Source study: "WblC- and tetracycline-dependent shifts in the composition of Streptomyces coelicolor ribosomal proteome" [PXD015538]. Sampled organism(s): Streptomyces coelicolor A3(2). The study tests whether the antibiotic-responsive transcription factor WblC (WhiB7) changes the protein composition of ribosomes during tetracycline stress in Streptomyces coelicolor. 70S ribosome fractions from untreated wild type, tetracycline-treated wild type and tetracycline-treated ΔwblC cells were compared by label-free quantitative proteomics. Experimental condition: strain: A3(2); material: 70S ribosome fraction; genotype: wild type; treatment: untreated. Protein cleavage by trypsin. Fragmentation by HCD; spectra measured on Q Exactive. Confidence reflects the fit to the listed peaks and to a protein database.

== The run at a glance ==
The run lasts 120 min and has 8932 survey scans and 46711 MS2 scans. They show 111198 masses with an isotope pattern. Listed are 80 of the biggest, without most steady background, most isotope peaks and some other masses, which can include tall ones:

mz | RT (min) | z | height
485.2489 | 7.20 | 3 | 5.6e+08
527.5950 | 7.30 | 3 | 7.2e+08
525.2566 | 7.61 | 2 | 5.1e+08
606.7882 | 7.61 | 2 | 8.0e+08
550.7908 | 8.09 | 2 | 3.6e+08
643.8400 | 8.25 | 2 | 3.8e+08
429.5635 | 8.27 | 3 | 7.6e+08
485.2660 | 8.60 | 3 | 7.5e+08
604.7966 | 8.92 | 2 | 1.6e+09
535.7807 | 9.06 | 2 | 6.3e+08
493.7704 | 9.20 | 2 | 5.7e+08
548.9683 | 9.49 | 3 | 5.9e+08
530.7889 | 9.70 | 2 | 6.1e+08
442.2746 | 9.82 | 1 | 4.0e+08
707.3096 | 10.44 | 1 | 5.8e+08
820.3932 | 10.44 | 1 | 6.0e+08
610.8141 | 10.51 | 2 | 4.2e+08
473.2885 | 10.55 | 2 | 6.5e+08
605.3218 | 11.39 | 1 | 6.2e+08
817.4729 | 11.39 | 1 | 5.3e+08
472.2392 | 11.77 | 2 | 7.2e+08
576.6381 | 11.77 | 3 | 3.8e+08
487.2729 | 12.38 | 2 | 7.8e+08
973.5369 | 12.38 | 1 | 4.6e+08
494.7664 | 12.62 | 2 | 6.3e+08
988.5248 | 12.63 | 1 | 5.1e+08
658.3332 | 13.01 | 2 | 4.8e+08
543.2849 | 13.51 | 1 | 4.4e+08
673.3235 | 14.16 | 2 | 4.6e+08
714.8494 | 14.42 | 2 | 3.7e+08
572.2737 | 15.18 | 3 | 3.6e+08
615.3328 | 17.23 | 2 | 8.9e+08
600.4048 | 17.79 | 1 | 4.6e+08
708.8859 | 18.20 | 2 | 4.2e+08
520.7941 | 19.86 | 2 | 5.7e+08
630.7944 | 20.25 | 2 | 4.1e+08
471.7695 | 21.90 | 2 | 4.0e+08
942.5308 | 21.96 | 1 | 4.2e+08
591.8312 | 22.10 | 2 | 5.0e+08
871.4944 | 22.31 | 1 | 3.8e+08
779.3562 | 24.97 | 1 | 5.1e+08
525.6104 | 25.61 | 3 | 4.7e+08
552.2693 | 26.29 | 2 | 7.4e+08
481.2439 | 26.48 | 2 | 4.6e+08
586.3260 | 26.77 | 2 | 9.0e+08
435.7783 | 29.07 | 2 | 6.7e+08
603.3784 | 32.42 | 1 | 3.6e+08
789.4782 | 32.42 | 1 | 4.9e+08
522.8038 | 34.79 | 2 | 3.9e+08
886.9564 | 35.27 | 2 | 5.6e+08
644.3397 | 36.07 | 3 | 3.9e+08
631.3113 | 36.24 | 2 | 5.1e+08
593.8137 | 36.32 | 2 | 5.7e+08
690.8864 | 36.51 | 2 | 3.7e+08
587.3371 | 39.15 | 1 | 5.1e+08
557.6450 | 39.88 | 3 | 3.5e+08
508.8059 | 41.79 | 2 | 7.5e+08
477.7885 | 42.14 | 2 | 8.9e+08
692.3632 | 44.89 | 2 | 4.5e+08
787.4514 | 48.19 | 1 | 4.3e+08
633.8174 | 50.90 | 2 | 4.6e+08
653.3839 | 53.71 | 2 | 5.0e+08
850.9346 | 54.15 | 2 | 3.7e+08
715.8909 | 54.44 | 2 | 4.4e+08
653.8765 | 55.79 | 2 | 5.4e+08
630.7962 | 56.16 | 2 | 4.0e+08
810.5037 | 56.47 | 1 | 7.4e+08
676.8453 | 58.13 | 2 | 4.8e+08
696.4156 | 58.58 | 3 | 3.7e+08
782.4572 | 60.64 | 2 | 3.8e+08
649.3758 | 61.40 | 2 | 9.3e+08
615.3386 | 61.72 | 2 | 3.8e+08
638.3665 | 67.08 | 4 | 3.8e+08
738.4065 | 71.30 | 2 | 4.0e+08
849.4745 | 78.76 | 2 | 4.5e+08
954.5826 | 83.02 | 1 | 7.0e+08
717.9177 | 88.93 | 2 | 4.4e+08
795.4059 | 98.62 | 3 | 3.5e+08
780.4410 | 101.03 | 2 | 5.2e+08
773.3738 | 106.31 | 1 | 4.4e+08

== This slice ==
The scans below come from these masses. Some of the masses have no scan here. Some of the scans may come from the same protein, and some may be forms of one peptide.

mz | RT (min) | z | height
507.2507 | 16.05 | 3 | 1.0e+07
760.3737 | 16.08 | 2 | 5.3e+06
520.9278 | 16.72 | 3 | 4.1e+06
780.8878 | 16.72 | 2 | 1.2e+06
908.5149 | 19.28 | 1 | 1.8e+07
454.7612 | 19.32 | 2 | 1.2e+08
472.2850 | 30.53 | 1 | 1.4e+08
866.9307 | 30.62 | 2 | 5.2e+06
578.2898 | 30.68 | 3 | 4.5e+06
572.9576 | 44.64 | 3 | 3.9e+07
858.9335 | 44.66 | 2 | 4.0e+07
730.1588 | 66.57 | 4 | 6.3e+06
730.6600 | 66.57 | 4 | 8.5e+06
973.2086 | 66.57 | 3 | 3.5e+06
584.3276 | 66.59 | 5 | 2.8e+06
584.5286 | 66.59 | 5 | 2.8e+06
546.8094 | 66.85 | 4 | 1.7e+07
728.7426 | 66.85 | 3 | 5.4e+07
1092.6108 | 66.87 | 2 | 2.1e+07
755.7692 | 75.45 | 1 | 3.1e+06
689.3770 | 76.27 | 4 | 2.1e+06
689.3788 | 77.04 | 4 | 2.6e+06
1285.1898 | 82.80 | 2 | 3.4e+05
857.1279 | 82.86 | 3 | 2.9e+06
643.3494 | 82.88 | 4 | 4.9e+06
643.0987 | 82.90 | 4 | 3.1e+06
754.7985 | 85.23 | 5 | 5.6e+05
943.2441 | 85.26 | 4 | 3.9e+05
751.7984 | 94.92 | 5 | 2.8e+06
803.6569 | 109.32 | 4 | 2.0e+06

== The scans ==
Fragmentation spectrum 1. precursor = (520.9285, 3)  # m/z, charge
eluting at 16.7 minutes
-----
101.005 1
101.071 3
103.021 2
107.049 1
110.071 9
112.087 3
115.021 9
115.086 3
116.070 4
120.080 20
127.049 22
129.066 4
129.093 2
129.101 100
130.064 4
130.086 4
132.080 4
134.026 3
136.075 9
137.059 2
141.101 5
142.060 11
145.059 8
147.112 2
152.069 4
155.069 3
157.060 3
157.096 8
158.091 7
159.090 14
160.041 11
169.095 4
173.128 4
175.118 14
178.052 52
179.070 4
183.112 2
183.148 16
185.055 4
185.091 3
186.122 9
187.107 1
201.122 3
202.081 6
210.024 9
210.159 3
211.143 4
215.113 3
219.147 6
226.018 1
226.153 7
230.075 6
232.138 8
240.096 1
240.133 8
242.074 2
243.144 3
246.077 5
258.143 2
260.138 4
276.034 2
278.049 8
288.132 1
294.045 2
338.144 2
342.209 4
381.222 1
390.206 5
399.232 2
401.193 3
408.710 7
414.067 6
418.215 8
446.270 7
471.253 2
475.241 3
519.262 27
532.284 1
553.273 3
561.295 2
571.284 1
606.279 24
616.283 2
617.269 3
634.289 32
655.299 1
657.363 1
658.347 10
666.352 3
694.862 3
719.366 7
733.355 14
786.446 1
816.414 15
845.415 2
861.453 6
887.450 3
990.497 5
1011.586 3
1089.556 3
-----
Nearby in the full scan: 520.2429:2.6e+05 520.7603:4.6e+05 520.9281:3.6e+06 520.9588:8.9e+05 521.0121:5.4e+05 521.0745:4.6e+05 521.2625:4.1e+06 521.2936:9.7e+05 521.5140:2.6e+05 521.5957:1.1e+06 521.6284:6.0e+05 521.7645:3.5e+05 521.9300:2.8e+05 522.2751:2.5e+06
Candidate: (+57.02)-DGGGKVEKVDTWGR (prob. 60%) or DGGGK(+57.02)VEKVDTWGR (prob. 10%) or none of these (prob. 30%)
Peak annotations (top candidate): imm R-NH3 at 112.087 | a1 at 145.059 | y1-NH3 at 158.091 | imm W at 159.090 | y1 at 175.118 | a2 at 202.081 | y2-NH3 at 215.113 | b2 at 230.075 | y2 at 232.138 | GGK internal at 243.144 | y4++ at 260.138 | GGKV internal at 342.209 | y3-NH3 at 401.193 | y3 at 418.215 | y4 at 519.262 | b6-H2O at 553.273 | b6 at 571.284 | y5-H2O at 616.283 | y5-NH3 at 617.269 | y5 at 634.289 | y12++ at 666.352 | y13++ at 694.862 | y6 at 733.355 | y7 at 861.453 | y8 at 990.497 | y9 at 1089.556

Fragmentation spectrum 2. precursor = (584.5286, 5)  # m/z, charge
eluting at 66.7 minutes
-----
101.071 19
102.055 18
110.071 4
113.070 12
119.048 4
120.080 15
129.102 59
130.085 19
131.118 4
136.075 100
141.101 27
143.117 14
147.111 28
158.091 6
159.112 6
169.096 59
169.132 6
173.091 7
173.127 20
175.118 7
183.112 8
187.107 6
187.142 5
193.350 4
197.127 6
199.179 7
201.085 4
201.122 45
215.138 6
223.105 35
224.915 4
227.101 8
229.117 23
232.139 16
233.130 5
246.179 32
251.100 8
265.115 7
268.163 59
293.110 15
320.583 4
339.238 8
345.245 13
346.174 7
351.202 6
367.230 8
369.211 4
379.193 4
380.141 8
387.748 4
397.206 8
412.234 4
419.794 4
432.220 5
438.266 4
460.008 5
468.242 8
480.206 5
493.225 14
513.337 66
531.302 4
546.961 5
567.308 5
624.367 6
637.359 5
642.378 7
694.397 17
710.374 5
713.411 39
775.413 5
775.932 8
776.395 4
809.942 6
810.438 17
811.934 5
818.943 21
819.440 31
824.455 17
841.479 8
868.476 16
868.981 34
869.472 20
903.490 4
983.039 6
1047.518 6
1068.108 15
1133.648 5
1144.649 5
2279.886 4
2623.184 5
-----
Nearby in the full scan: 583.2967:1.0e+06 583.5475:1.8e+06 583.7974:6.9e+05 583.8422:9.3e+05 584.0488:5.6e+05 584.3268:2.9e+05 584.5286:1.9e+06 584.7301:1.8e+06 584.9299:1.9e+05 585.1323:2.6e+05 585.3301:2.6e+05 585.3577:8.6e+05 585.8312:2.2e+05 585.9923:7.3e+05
Candidate: LSYEIKKKPEGIYSVIDLQAEPAVVK selected as M+1 (prob. 90%)
Peak annotations: imm Q at 101.071 | imm E at 102.055 | y1-H2O at 129.102 | y1-NH3 at 130.085 | imm Y at 136.075 | y1 at 147.111 | y3++ at 173.127 | b2-H2O at 183.112 | b2 at 201.122 | y2 at 246.179 | PAV internal at 268.163 | y3 at 345.245 | b3-H2O at 346.174 | PAVV internal at 367.230 | SYE internal at 380.141 | PEGI internal at 397.206 | y8-H2O++ at 412.234 | b4 at 493.225 | y5 at 513.337 | y6-H2O at 624.367 | b11++ at 637.359 | y6 at 642.378 | y7 at 713.411 | b14-H2O++ at 809.942 | b14-NH3++ at 810.438 | b14++ at 818.943 | b14++ iso1 at 819.440 | y8-NH3 at 824.455 | y8 at 841.479 | b15++ at 868.476 | b15++ iso1 at 868.981

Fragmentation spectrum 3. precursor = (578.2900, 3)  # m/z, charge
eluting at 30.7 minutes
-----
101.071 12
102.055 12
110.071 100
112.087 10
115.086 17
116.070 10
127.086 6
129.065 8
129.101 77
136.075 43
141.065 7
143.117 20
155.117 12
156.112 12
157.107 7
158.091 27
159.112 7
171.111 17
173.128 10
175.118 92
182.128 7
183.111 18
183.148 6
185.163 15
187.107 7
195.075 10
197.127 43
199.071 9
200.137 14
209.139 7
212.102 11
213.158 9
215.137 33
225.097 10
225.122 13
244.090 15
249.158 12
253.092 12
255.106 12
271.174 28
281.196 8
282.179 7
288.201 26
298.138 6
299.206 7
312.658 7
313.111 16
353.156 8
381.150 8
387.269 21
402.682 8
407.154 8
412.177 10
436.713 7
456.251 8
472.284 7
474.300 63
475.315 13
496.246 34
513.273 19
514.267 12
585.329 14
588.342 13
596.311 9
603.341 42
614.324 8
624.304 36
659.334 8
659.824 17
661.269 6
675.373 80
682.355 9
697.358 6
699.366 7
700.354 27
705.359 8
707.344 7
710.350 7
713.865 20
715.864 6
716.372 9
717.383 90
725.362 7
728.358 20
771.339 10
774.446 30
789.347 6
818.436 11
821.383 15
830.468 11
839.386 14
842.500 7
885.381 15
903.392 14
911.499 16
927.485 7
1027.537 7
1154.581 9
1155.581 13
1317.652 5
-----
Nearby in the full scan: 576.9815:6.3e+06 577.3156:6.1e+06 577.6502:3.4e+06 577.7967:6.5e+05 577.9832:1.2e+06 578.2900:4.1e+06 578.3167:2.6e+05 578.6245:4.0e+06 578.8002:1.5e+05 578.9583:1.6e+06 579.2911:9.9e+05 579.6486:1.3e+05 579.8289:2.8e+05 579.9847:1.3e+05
Candidate: ELDRQM(+15.99)NLNESVLR (prob. 99%)
Peak annotations: imm Q at 101.071 | a1 at 102.055 | imm R-NH3 at 112.087 | y1-H2O at 157.107 | y1-NH3 at 158.091 | y1 at 175.118 | a2 at 215.137 | b2-H2O at 225.122 | y2-NH3 at 271.174 | y2 at 288.201 | b5-H2O++ at 312.658 | y3 at 387.269 | y4 at 474.300 | b4-H2O at 496.246 | LDRQ internal at 513.273 | y5-H2O at 585.329 | y5 at 603.341 | b5-H2O at 624.304 | y6-NH3 at 700.354 | y6 at 717.383 | b6-H2O at 771.339 | b6 at 789.347 | y7 at 830.468 | b7-H2O at 885.381 | b7 at 903.392 | y8-NH3 at 927.485
Probable co-eluting peptide: KAVLYGADHVSLQTAR (3+), giving b2 at 200.137 | b3 at 299.206 | y5 at 588.342 | y6 at 675.373 | y7 at 774.446 | b8 at 818.436 | y8 at 911.499 | y11 at 1154.581 | y12 at 1317.652

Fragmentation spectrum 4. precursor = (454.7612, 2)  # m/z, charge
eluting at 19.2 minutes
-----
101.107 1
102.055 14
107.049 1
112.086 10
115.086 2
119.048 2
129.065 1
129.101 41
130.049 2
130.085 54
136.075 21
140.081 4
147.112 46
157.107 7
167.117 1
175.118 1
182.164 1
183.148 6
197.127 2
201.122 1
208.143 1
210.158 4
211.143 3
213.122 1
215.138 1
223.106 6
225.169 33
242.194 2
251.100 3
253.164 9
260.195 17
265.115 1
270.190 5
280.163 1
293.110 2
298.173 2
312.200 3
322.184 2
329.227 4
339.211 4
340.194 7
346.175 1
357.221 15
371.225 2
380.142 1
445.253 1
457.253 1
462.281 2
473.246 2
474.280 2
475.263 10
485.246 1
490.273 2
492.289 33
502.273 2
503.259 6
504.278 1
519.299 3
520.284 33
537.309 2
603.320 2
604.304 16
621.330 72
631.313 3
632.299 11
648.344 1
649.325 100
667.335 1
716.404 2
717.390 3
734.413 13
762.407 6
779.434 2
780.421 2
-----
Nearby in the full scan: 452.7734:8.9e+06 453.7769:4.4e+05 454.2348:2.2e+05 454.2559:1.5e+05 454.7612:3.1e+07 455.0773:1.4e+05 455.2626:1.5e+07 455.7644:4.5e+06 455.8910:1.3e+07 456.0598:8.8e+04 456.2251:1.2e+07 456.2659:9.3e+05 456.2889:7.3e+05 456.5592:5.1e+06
Candidate: RLSYEIK (prob. 99%)
Peak annotations: imm K at 101.107 | imm E at 102.055 | imm R-NH3 at 112.086 | y1-H2O at 129.101 | y1-NH3 at 130.085 | imm Y at 136.075 | y1 at 147.112 | LS internal at 201.122 | SY-CO internal at 223.106 | a2 at 242.194 | SY internal at 251.100 | b2-NH3 at 253.164 | y2 at 260.195 | YE-CO internal at 265.115 | b2 at 270.190 | YE internal at 293.110 | a3 at 329.227 | b3-H2O at 339.211 | b3-NH3 at 340.194 | b3 at 357.221 | y3-H2O at 371.225 | SYE internal at 380.142 | a4 at 492.289 | b4-H2O at 502.273 | b4-NH3 at 503.259 | b4 at 520.284 | a5 at 621.330 | b5-H2O at 631.313 | b5-NH3 at 632.299 | b5 at 649.325 | a6 at 734.413 | b6 at 762.407

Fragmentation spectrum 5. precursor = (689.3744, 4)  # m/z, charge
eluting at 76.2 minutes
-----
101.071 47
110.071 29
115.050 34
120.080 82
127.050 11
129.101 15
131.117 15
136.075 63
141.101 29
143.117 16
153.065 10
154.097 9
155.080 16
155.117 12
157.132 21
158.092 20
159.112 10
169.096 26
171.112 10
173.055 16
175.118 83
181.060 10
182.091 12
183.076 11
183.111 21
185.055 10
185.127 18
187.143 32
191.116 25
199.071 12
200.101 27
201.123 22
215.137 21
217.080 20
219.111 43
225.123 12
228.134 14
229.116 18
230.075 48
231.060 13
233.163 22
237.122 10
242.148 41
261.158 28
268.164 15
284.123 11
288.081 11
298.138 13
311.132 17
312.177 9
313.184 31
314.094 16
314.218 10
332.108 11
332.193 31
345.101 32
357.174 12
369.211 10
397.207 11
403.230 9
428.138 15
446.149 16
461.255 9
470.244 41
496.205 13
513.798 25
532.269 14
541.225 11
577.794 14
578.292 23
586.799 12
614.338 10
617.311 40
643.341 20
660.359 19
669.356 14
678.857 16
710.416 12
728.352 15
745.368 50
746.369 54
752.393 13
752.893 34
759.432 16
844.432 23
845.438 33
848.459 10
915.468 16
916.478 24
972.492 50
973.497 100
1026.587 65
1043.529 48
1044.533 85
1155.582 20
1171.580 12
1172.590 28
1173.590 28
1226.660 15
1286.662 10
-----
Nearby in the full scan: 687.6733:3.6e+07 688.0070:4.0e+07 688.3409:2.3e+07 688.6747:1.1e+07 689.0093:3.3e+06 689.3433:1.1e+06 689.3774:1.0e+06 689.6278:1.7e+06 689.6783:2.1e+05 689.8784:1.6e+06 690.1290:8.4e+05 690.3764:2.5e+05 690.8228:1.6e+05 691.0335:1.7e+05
Candidate: KK(+57.02)PEGIYSVIDLQAEPAVVKELDR (prob. 25%) or (+57.02)-KKPEGIYSVIDLQAEPAVVKELDR (prob. 10%) or none of these (prob. 65%)
Peak annotations (top candidate): imm Q at 101.071 | imm Y at 136.075 | y1-NH3 at 158.092 | y1 at 175.118 | b2 at 314.218 | y3 at 403.230 | y9++ at 513.798 | y4 at 532.269 | y5-NH3 at 643.341 | y5 at 660.359 | y12-NH3++ at 669.356 | b6 at 710.416 | y6 at 759.432 | y15++ at 848.459 | y9 at 1026.587 | y11 at 1226.660

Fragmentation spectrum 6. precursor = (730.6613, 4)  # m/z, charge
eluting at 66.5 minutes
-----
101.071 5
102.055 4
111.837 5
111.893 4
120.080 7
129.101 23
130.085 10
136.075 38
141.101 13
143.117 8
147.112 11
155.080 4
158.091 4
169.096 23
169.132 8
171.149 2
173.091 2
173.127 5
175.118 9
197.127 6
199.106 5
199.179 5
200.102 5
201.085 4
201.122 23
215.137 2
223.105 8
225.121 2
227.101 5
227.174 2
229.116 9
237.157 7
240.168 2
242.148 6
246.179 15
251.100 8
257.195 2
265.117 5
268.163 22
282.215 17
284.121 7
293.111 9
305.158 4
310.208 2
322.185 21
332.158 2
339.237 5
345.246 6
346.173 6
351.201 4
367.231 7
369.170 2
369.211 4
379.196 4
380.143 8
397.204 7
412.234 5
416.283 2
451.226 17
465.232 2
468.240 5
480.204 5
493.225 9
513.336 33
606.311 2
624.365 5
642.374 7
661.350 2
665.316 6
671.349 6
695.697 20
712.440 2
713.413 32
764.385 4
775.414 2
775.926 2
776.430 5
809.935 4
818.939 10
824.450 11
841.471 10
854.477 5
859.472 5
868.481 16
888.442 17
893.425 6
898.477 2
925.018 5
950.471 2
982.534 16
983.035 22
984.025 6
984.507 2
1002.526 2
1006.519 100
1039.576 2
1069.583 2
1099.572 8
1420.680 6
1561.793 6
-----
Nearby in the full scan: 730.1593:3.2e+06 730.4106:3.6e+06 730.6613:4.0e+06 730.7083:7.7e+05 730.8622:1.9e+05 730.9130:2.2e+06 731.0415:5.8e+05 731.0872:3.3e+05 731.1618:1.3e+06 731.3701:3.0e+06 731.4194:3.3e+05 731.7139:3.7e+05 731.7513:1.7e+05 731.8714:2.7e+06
Candidate: LSYEIKKKPEGIYSVIDLQAEPAVVK selected as M+2 (prob. 99%)
Peak annotations: imm Q at 101.071 | imm E at 102.055 | y1-H2O at 129.101 | y1-NH3 at 130.085 | imm Y at 136.075 | y1 at 147.112 | y3++ at 173.127 | b2 at 201.122 | y2 at 246.179 | PAV internal at 268.163 | PEG internal at 284.121 | y3 at 345.246 | b3-H2O at 346.173 | PAVV internal at 367.231 | SYE internal at 380.143 | PEGI internal at 397.204 | y8-H2O++ at 412.234 | y4 at 416.283 | a4 at 465.232 | b4 at 493.225 | y5 at 513.336 | b5 at 606.311 | y6-H2O at 624.365 | y6 at 642.374 | y7 at 713.413 | b14-H2O++ at 809.935 | b14++ at 818.939 | y8-NH3 at 824.450 | y8 at 841.471 | b15-H2O++ at 859.472 | b15++ at 868.481 | b16++ at 925.018 | b17++ at 982.534 | b17++ iso1 at 983.035 | y10 at 1069.583

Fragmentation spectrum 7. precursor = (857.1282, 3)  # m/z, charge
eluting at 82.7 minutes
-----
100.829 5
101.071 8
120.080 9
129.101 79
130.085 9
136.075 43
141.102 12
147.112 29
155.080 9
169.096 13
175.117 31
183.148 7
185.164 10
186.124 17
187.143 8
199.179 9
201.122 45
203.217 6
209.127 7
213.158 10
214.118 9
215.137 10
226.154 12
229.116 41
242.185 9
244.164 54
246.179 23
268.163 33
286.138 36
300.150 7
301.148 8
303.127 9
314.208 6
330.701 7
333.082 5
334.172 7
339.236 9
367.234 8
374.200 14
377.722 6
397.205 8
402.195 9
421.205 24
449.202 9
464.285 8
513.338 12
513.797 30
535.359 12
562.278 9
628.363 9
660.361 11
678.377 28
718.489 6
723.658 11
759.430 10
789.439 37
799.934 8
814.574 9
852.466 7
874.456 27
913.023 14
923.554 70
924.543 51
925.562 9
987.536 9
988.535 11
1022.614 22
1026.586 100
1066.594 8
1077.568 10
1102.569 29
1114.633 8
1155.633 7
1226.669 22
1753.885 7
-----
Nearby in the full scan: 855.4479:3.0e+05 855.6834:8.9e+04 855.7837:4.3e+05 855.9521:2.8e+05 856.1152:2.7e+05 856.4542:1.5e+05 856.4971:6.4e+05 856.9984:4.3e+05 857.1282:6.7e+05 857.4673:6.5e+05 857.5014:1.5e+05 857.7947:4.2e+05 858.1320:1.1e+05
Candidate: KPEGIYSVIDLQAEPAVVKELDR (prob. 90%)
Peak annotations: imm Q at 101.071 | imm Y at 136.075 | b3-H2O++ at 169.096 | y1 at 175.117 | b2-NH3 at 209.127 | b2 at 226.154 | PAV internal at 268.163 | GIY internal at 334.172 | PAVV internal at 367.234 | PEGI internal at 397.205 | GIYS internal at 421.205 | y9++ at 513.797 | y5 at 660.361 | y6 at 759.430 | b8 at 874.456 | b9 at 987.536 | b9 iso1 at 988.535 | y9 at 1026.586 | b10 at 1102.569 | y10 at 1155.633 | y11 at 1226.669
Probable co-eluting peptide: DLGYLKVPPGLVVDVK (2+), giving y1 at 147.112 | b2 at 229.116 | y2 at 246.179 | b3 at 286.138 | b4 at 449.202 | b5 at 562.278 | b7 at 789.439 | y9 at 923.554 | y10 at 1022.614

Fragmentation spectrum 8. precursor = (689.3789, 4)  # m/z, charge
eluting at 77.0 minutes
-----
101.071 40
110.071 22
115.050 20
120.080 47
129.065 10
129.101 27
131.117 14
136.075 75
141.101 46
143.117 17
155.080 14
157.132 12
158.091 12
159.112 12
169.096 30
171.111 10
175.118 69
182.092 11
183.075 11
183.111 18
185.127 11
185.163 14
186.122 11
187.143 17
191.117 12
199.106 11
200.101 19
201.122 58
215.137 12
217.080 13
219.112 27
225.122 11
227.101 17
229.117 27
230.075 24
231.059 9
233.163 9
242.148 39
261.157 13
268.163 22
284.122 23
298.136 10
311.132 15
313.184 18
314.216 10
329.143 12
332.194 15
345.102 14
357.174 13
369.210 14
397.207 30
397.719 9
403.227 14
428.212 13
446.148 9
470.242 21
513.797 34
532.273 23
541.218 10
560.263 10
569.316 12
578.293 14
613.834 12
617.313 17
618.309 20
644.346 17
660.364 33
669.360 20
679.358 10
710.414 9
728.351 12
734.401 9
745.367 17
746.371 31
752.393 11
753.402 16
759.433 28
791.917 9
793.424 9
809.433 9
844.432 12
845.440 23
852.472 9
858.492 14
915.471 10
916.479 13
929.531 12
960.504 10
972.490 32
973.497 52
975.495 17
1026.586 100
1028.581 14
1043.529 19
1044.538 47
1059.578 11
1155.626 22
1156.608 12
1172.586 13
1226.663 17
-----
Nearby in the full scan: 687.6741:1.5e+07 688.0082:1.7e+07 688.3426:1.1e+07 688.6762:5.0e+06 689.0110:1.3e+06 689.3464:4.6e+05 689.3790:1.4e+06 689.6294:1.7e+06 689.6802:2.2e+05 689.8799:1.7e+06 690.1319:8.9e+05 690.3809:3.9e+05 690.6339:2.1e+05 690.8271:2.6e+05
Candidate: (+57.02)-KKPEGIYSVIDLQAEPAVVKELDR (prob. 35%) or K(+57.02)KPEGIYSVIDLQAEPAVVKELDR (prob. 30%) or KK(+57.02)PEGIYSVIDLQAEPAVVKELDR (prob. 10%) or none of these (prob. 25%)
Peak annotations (top candidate): imm Q at 101.071 | imm Y at 136.075 | y1-NH3 at 158.091 | y1 at 175.118 | b1 at 186.122 | PAV internal at 268.163 | PEG internal at 284.122 | AEP internal at 298.136 | QAE-H2O internal at 311.132 | LQA internal at 313.184 | b2 at 314.216 | QAE internal at 329.143 | DLQ internal at 357.174 | PEGI internal at 397.207 | y3 at 403.227 | DLQA internal at 428.212 | y9++ at 513.797 | y4 at 532.273 | PEGIY internal at 560.263 | y10-H2O++ at 569.316 | y11++ at 613.834 | b11++ at 644.346 | y5 at 660.364 | y12-NH3++ at 669.360 | b6 at 710.414 | y13++ at 734.401 | y6 at 759.433 | y14++ at 791.917 | y7 at 858.492 | y8 at 929.531 | b8 at 960.504 | y9 at 1026.586 | b9 at 1059.578 | y10 at 1155.626 | y11 at 1226.663

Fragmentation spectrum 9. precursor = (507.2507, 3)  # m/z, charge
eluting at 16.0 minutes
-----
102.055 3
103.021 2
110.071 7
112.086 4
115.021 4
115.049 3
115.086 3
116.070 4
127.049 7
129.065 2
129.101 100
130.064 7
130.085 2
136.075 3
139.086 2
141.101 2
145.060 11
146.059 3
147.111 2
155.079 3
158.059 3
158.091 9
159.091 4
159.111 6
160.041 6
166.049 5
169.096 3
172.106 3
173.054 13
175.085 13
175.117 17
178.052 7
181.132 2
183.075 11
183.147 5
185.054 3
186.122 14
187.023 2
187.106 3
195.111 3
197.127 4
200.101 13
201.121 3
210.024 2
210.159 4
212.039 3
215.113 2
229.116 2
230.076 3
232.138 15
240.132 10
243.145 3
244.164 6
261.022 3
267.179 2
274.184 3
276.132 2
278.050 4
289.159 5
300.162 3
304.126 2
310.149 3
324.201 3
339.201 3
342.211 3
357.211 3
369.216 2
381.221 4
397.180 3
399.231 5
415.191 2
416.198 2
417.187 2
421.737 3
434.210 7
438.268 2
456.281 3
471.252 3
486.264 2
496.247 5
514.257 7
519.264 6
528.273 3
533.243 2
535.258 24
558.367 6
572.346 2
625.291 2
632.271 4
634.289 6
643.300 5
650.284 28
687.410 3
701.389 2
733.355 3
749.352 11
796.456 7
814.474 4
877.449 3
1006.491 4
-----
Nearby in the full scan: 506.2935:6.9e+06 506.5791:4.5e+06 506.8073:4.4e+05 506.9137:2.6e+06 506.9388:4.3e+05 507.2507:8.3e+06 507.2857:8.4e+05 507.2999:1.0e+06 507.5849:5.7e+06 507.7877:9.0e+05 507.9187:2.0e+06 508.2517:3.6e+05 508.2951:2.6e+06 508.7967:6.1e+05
Candidate: DGGGKVEKVDTW(+15.99)GR (prob. 90%)
Peak annotations: imm E at 102.055 | imm R-NH3 at 112.086 | a2 at 145.060 | y1-NH3 at 158.091 | imm W at 159.091 | b2 at 173.054 | y1 at 175.117 | y2-NH3 at 215.113 | b3 at 230.076 | y2 at 232.138 | GGK internal at 243.145 | GGGK internal at 300.162 | KVE-H2O internal at 339.201 | GGKV internal at 342.211 | KVE internal at 357.211 | b5-H2O at 397.180 | b5 at 415.191 | y3-H2O at 416.198 | y3-NH3 at 417.187 | y3 at 434.210 | VEKV internal at 456.281 | a6 at 486.264 | b6-H2O at 496.247 | b6 at 514.257 | y4 at 535.258 | b7-H2O at 625.291 | y5-H2O at 632.271 | b7 at 643.300 | y5 at 650.284 | y6 at 749.352 | y7 at 877.449 | y8 at 1006.491

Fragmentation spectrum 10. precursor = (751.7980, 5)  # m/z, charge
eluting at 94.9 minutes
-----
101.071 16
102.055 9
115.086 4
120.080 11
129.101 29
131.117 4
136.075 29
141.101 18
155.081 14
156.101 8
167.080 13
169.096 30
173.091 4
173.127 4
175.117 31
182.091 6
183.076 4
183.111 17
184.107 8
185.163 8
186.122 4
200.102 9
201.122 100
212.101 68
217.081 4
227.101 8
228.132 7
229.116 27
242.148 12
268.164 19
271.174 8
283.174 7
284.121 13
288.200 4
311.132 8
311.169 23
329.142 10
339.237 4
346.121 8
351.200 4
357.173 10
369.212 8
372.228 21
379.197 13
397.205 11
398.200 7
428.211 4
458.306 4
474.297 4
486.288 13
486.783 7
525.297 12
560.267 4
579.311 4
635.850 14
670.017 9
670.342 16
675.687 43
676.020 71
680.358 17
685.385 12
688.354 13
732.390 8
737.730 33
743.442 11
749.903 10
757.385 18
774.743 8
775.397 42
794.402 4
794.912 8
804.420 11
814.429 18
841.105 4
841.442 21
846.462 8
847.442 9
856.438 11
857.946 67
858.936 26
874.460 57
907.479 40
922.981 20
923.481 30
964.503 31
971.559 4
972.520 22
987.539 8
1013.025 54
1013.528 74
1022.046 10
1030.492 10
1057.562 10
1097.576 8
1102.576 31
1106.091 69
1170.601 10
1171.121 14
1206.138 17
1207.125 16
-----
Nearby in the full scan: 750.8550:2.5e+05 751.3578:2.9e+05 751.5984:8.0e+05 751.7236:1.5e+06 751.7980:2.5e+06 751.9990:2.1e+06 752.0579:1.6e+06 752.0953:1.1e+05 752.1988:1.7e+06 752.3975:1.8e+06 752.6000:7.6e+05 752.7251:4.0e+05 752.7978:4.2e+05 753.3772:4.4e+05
Candidate: KPEGIYSVIDLQAEPAVVKELDRQMNLNESVLR selected as M+1 (prob. 95%) or KPEGIYSVIDLQ(+0.98)AEPAVVKELDRQMNLNESVLR (prob. 5%)
Peak annotations (top candidate): imm Q at 101.071 | imm E at 102.055 | imm Y at 136.075 | b3-H2O++ at 169.096 | y1 at 175.117 | PAV internal at 268.164 | y2-NH3 at 271.174 | PEG internal at 284.121 | y2 at 288.200 | QAE-H2O internal at 311.132 | QAE internal at 329.142 | DLQ internal at 357.173 | b7-H2O++ at 379.197 | PEGI internal at 397.205 | DLQA internal at 428.211 | y4 at 474.297 | b5 at 525.297 | PEGIY internal at 560.267 | b6-H2O at 670.342 | y11++ at 680.358 | b6 at 688.354 | y19+++ at 737.730 | b7-H2O at 757.385 | b7 at 775.397 | y13++ at 794.402 | y21+++ at 804.420 | a8 at 846.462 | b16-H2O++ at 847.442 | b16++ at 856.438 | y14++ at 858.936 | b8 at 874.460 | y15++ at 922.981 | y15++ iso1 at 923.481 | y16++ at 972.520 | b9 at 987.539 | y17-H2O++ at 1013.025 | y17-NH3++ at 1013.528 | y17++ at 1022.046 | y18++ at 1057.562 | y19-NH3++ at 1097.576 | b10 at 1102.576 | y19++ at 1106.091 | y20++ at 1170.601 | y21++ at 1206.138

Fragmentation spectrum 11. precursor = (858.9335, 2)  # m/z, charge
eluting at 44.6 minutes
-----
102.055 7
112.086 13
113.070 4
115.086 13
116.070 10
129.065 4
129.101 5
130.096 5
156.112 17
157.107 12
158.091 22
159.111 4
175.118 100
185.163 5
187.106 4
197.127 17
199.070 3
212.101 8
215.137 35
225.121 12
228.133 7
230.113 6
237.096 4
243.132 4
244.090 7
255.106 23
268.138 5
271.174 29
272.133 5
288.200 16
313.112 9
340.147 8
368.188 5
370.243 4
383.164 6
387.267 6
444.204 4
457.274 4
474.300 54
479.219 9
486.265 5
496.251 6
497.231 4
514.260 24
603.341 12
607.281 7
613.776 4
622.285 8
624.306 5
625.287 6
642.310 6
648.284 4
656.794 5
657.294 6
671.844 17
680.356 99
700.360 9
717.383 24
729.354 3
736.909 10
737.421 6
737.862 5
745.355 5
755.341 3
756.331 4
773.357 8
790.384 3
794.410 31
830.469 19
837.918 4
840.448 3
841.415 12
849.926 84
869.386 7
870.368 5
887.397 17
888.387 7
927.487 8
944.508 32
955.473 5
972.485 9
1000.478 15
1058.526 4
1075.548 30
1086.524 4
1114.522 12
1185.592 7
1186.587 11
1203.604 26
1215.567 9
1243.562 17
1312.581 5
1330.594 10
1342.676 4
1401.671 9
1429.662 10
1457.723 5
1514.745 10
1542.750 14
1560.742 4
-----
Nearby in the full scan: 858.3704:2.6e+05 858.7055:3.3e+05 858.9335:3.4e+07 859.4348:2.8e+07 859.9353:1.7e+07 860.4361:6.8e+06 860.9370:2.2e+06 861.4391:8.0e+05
Against scan 3, this peptide measures about 16.00 Da lighter. The peaks in common include scan 3's y1, y2, y3, y4, y5, y6 and y7. Moved by the same mass: scan 3's b6 to 773.357, b7 to 887.397.
Candidate: ELDRQMNLNESVLR (prob. 99%)
Peak annotations: a1 at 102.055 | imm R-NH3 at 112.086 | y1-H2O at 157.107 | y1-NH3 at 158.091 | SV-CO internal at 159.111 | y1 at 175.118 | SV internal at 187.106 | a2 at 215.137 | b2-H2O at 225.121 | NL internal at 228.133 | b2 at 243.132 | NE internal at 244.090 | y2-NH3 at 271.174 | DR internal at 272.133 | y2 at 288.200 | b3-H2O at 340.147 | y3-NH3 at 370.243 | y3 at 387.267 | b7++ at 444.204 | y4-NH3 at 457.274 | y4 at 474.300 | a4 at 486.265 | b4-H2O at 496.251 | b4-NH3 at 497.231 | b4 at 514.260 | y5 at 603.341 | b10-NH3++ at 613.776 | b10++ at 622.285 | b5-H2O at 624.306 | b5-NH3 at 625.287 | b5 at 642.310 | b11-H2O++ at 656.794 | b11-NH3++ at 657.294 | y11-NH3++ at 671.844 | y11++ at 680.356 | y6-NH3 at 700.360 | y6 at 717.383 | y12-NH3++ at 729.354 | y12++ at 737.862 | a6 at 745.355 | b6-H2O at 755.341 | b6-NH3 at 756.331 | b6 at 773.357 | y13++ at 794.410 | y7 at 830.469 | p-H2O++ at 849.926 | b7-H2O at 869.386 | b7-NH3 at 870.368 | b7 at 887.397 | y8-NH3 at 927.487 | y8 at 944.508 | a8 at 972.485 | b8 at 1000.478 | y9-NH3 at 1058.526 | y9 at 1075.548 | a9 at 1086.524 | b9 at 1114.522 | y10-H2O at 1185.592 | y10-NH3 at 1186.587 | y10 at 1203.604 | a10 at 1215.567 | b10 at 1243.562 | b11-H2O at 1312.581 | b11 at 1330.594 | y11-NH3 at 1342.676 | a12 at 1401.671 | b12 at 1429.662 | a13 at 1514.745 | b13 at 1542.750

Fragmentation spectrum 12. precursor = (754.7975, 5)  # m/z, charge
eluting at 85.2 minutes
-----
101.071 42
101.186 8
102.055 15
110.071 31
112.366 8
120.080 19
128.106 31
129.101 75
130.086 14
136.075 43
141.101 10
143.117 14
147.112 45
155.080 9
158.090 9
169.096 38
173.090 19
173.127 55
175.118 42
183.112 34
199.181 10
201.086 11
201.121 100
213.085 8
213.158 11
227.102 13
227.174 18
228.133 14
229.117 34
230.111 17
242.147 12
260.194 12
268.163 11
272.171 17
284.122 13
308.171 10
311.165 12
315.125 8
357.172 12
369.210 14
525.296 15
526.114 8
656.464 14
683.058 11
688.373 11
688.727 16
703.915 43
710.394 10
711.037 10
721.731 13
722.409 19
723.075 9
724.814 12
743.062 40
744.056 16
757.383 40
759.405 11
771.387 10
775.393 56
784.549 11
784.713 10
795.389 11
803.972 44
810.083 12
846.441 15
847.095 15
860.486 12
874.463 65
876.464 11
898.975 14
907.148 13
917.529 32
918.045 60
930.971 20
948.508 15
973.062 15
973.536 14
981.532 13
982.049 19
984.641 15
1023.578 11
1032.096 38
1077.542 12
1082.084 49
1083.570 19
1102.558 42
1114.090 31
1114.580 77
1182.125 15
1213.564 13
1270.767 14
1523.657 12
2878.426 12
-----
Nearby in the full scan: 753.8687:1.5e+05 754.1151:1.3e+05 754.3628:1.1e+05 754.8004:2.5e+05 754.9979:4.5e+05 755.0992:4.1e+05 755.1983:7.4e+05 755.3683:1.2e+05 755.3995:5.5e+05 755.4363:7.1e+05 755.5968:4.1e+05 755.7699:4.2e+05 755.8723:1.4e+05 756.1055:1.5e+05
Compared with scan 7, the neutral mass is about 1200.59 Da heavier. The peaks in common include scan 7's b8, b10 and y1. Shifted by that mass, divided by the ion's charge: that scan's y9++ to 1114.090 (y19++ here).
Candidate: KPEGIYSVIDLQAEPAVVKELDRQM(+15.99)NLNESVLR (prob. 90%)
Peak annotations: imm Q at 101.071 | imm E at 102.055 | imm Y at 136.075 | y1-NH3 at 158.090 | b3-H2O++ at 169.096 | y1 at 175.118 | PAV internal at 268.163 | PEG internal at 284.122 | DLQ internal at 357.172 | b5 at 525.296 | b6 at 688.373 | y19+++ at 743.062 | b7-H2O at 757.383 | b7 at 775.393 | b8 at 874.463 | y15-CH4SO++ at 898.975 | y15++ at 930.971 | y19-CH4SO++ at 1082.084 | b10 at 1102.558 | y19++ at 1114.090

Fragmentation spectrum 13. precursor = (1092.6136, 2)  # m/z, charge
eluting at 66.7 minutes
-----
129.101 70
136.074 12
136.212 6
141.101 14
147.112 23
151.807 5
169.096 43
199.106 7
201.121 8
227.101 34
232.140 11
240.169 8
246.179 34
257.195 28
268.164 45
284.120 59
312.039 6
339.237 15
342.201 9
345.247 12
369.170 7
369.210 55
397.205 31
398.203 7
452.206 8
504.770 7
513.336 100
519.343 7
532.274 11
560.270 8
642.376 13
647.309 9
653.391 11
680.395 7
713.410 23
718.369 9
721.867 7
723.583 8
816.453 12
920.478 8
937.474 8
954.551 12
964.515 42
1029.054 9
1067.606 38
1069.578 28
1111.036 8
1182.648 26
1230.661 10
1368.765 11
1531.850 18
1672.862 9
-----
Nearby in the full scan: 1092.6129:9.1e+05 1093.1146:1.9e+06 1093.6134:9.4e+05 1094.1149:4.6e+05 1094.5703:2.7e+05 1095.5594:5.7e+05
Candidate: KKPEGIYSVIDLQAEPAVVK (prob. 99%)
Peak annotations: y1-H2O at 129.101 | imm Y at 136.074 | y1 at 147.112 | b2-NH3 at 240.169 | y2 at 246.179 | b2 at 257.195 | PAV internal at 268.164 | PEG internal at 284.120 | IDL internal at 342.201 | y3 at 345.247 | PEGI internal at 397.205 | y5 at 513.336 | PEGIY internal at 560.270 | y6 at 642.376 | b6 at 653.391 | y7 at 713.410 | b7 at 816.453 | b17++ at 920.478 | y9 at 954.551 | y18++ at 964.515 | y10 at 1069.578 | b11 at 1230.661 | y13 at 1368.765

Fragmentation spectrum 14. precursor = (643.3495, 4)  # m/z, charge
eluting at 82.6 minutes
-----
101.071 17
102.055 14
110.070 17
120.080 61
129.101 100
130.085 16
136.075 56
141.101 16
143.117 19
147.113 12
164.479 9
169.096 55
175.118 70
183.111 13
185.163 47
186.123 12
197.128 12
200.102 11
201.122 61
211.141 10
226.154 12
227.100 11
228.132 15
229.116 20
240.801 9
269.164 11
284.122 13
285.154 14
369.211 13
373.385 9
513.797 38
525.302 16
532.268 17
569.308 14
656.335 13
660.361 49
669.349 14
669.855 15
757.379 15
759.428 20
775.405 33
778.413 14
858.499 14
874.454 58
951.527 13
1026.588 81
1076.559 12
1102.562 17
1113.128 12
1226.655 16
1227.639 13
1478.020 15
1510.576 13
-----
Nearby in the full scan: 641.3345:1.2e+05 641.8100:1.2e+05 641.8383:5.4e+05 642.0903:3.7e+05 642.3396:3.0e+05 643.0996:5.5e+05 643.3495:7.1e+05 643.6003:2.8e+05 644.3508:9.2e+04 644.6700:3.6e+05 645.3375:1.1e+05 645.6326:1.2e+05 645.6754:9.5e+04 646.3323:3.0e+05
Candidate: KPEGIYSVIDLQAEPAVVKELDR selected as M+1 (prob. 99%)
Peak annotations: imm Q at 101.071 | imm E at 102.055 | imm Y at 136.075 | b3-H2O++ at 169.096 | y1 at 175.118 | QA internal at 200.102 | ID-CO internal at 201.122 | b2 at 226.154 | PE internal at 227.100 | ID internal at 229.116 | PEG internal at 284.122 | y9++ at 513.797 | b5 at 525.302 | y4 at 532.268 | y10-H2O++ at 569.308 | y5 at 660.361 | y12-NH3++ at 669.349 | y12-NH3++ iso1 at 669.855 | b7-H2O at 757.379 | y6 at 759.428 | b7 at 775.405 | y7 at 858.499 | b8 at 874.454 | y9 at 1026.588 | b10 at 1102.562 | y11 at 1226.655

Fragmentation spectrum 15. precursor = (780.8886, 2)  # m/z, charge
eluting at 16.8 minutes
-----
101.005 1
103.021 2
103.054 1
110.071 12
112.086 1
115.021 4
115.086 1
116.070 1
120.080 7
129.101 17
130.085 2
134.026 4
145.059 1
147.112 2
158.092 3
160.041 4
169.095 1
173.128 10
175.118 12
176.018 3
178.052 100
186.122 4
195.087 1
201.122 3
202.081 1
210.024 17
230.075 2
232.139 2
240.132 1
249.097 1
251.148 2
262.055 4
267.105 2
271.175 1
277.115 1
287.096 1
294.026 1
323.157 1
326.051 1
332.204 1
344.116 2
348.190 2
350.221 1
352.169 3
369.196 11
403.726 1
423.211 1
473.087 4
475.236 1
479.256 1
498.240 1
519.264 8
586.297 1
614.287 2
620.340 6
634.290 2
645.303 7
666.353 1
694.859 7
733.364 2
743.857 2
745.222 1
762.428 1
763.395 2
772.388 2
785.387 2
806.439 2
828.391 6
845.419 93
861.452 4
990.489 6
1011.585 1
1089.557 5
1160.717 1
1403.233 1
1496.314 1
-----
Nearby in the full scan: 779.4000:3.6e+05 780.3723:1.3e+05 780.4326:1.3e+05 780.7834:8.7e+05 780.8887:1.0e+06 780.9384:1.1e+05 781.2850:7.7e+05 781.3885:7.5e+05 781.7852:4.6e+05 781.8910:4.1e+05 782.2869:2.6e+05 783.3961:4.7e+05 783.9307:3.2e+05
Candidate: (+57.02)-DGGGKVEKVDTWGR (prob. 30%) or none of these (prob. 70%)
Peak annotations: imm R-NH3 at 112.086 | a1 at 145.059 | y1-NH3 at 158.092 | y1 at 175.118 | a2 at 202.081 | b2 at 230.075 | y2 at 232.139 | b3 at 287.096 | b4 at 344.116 | y4 at 519.264 | y5 at 634.290 | y12++ at 666.353 | y13++ at 694.859 | y6 at 733.364 | y7 at 861.452 | y8 at 990.489 | y9 at 1089.557

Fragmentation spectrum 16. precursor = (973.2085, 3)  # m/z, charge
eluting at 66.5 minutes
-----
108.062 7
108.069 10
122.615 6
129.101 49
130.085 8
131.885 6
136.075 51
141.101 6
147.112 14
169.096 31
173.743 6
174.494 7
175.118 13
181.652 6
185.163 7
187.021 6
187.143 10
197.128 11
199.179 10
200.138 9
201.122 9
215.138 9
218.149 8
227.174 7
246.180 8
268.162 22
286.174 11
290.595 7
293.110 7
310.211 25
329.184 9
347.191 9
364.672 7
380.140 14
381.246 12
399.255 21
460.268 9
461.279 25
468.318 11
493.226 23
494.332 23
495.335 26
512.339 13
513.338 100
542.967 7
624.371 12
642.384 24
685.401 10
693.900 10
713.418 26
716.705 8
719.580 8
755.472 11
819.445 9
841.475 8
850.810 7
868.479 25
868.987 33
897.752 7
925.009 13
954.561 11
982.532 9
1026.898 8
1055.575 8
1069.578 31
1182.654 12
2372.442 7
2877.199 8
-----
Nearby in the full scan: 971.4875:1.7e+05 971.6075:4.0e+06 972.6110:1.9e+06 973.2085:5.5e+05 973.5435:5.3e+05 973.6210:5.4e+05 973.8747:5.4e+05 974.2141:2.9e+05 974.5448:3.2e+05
Compared with scan 13, the neutral mass is about 733.39 Da heavier. Recurring here: that scan's y1, y2, y5, y6, y7, y9 and y10.
Candidate: LSYEIKKKPEGIYSVIDLQAEPAVVK (prob. 90%)
Peak annotations: y1-H2O at 129.101 | y1-NH3 at 130.085 | imm Y at 136.075 | PA-CO internal at 141.101 | y1 at 147.112 | PA internal at 169.096 | b2 at 201.122 | y2 at 246.180 | PAV internal at 268.162 | YE internal at 293.110 | SYE internal at 380.140 | y4-NH3 at 399.255 | b4 at 493.226 | y5 at 513.338 | y6-H2O at 624.371 | y6 at 642.384 | b12++ at 693.900 | y7 at 713.418 | y8 at 841.475 | b15++ at 868.479 | b15++ iso1 at 868.987 | b16++ at 925.009 | y9 at 954.561 | b17++ at 982.532 | y10 at 1069.578 | y11 at 1182.654

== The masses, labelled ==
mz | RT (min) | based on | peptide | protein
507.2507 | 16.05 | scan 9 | DGGGKVEKVDTW(+15.99)GR | rpsF
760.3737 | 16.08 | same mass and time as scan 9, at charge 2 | DGGGKVEKVDTW(+15.99)GR | rpsF
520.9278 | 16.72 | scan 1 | (+57.02)-DGGGKVEKVDTWGR (uncertain) | rpsF, if the peptide is right
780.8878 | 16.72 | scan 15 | (+57.02)-DGGGKVEKVDTWGR (only a guess) | rpsF, if the peptide is right
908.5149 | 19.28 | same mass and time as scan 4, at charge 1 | RLSYEIK | rpsF
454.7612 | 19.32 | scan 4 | RLSYEIK | rpsF
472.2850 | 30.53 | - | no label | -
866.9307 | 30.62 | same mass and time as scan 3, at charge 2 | ELDRQM(+15.99)NLNESVLR | rpsF
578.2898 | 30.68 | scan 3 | ELDRQM(+15.99)NLNESVLR | rpsF
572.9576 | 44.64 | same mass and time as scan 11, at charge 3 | ELDRQMNLNESVLR | rpsF
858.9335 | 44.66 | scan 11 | ELDRQMNLNESVLR | rpsF
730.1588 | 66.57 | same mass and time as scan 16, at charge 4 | LSYEIKKKPEGIYSVIDLQAEPAVVK | rpsF
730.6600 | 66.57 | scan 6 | LSYEIKKKPEGIYSVIDLQAEPAVVK selected as M+2 | rpsF
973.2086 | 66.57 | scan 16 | LSYEIKKKPEGIYSVIDLQAEPAVVK | rpsF
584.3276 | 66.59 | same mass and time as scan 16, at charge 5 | LSYEIKKKPEGIYSVIDLQAEPAVVK | rpsF
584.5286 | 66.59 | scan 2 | LSYEIKKKPEGIYSVIDLQAEPAVVK selected as M+1 | rpsF
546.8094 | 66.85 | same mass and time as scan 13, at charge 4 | KKPEGIYSVIDLQAEPAVVK | rpsF
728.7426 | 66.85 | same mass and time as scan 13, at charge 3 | KKPEGIYSVIDLQAEPAVVK | rpsF
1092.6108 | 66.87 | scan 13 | KKPEGIYSVIDLQAEPAVVK | rpsF
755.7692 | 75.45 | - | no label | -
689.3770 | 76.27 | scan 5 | KK(+57.02)PEGIYSVIDLQAEPAVVKELDR (only a guess) | rpsF, if the peptide is right
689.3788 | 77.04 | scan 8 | (+57.02)-KKPEGIYSVIDLQAEPAVVKELDR (only a guess) | rpsF, if the peptide is right
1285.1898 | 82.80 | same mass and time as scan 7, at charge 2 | KPEGIYSVIDLQAEPAVVKELDR | rpsF
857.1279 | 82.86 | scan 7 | KPEGIYSVIDLQAEPAVVKELDR | rpsF
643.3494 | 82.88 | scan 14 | KPEGIYSVIDLQAEPAVVKELDR selected as M+1 | rpsF
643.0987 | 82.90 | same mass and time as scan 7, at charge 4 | KPEGIYSVIDLQAEPAVVKELDR | rpsF
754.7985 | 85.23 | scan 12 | KPEGIYSVIDLQAEPAVVKELDRQM(+15.99)NLNESVLR | rpsF
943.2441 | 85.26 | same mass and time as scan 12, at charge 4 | KPEGIYSVIDLQAEPAVVKELDRQM(+15.99)NLNESVLR | rpsF
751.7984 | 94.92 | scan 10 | KPEGIYSVIDLQAEPAVVKELDRQMNLNESVLR selected as M+1 | rpsF
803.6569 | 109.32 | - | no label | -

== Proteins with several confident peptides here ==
- Scans 2, 3, 4, 6, 7, 9, 10, 11, 12, 13, 14 and 16: 7 peptides of Small ribosomal subunit protein bS6 (rpsF, Q9X8U2). These scans cover residues 32-45 and 47-87 of its 96 residues. Scans 1, 5, 8 and 15 may belong here too.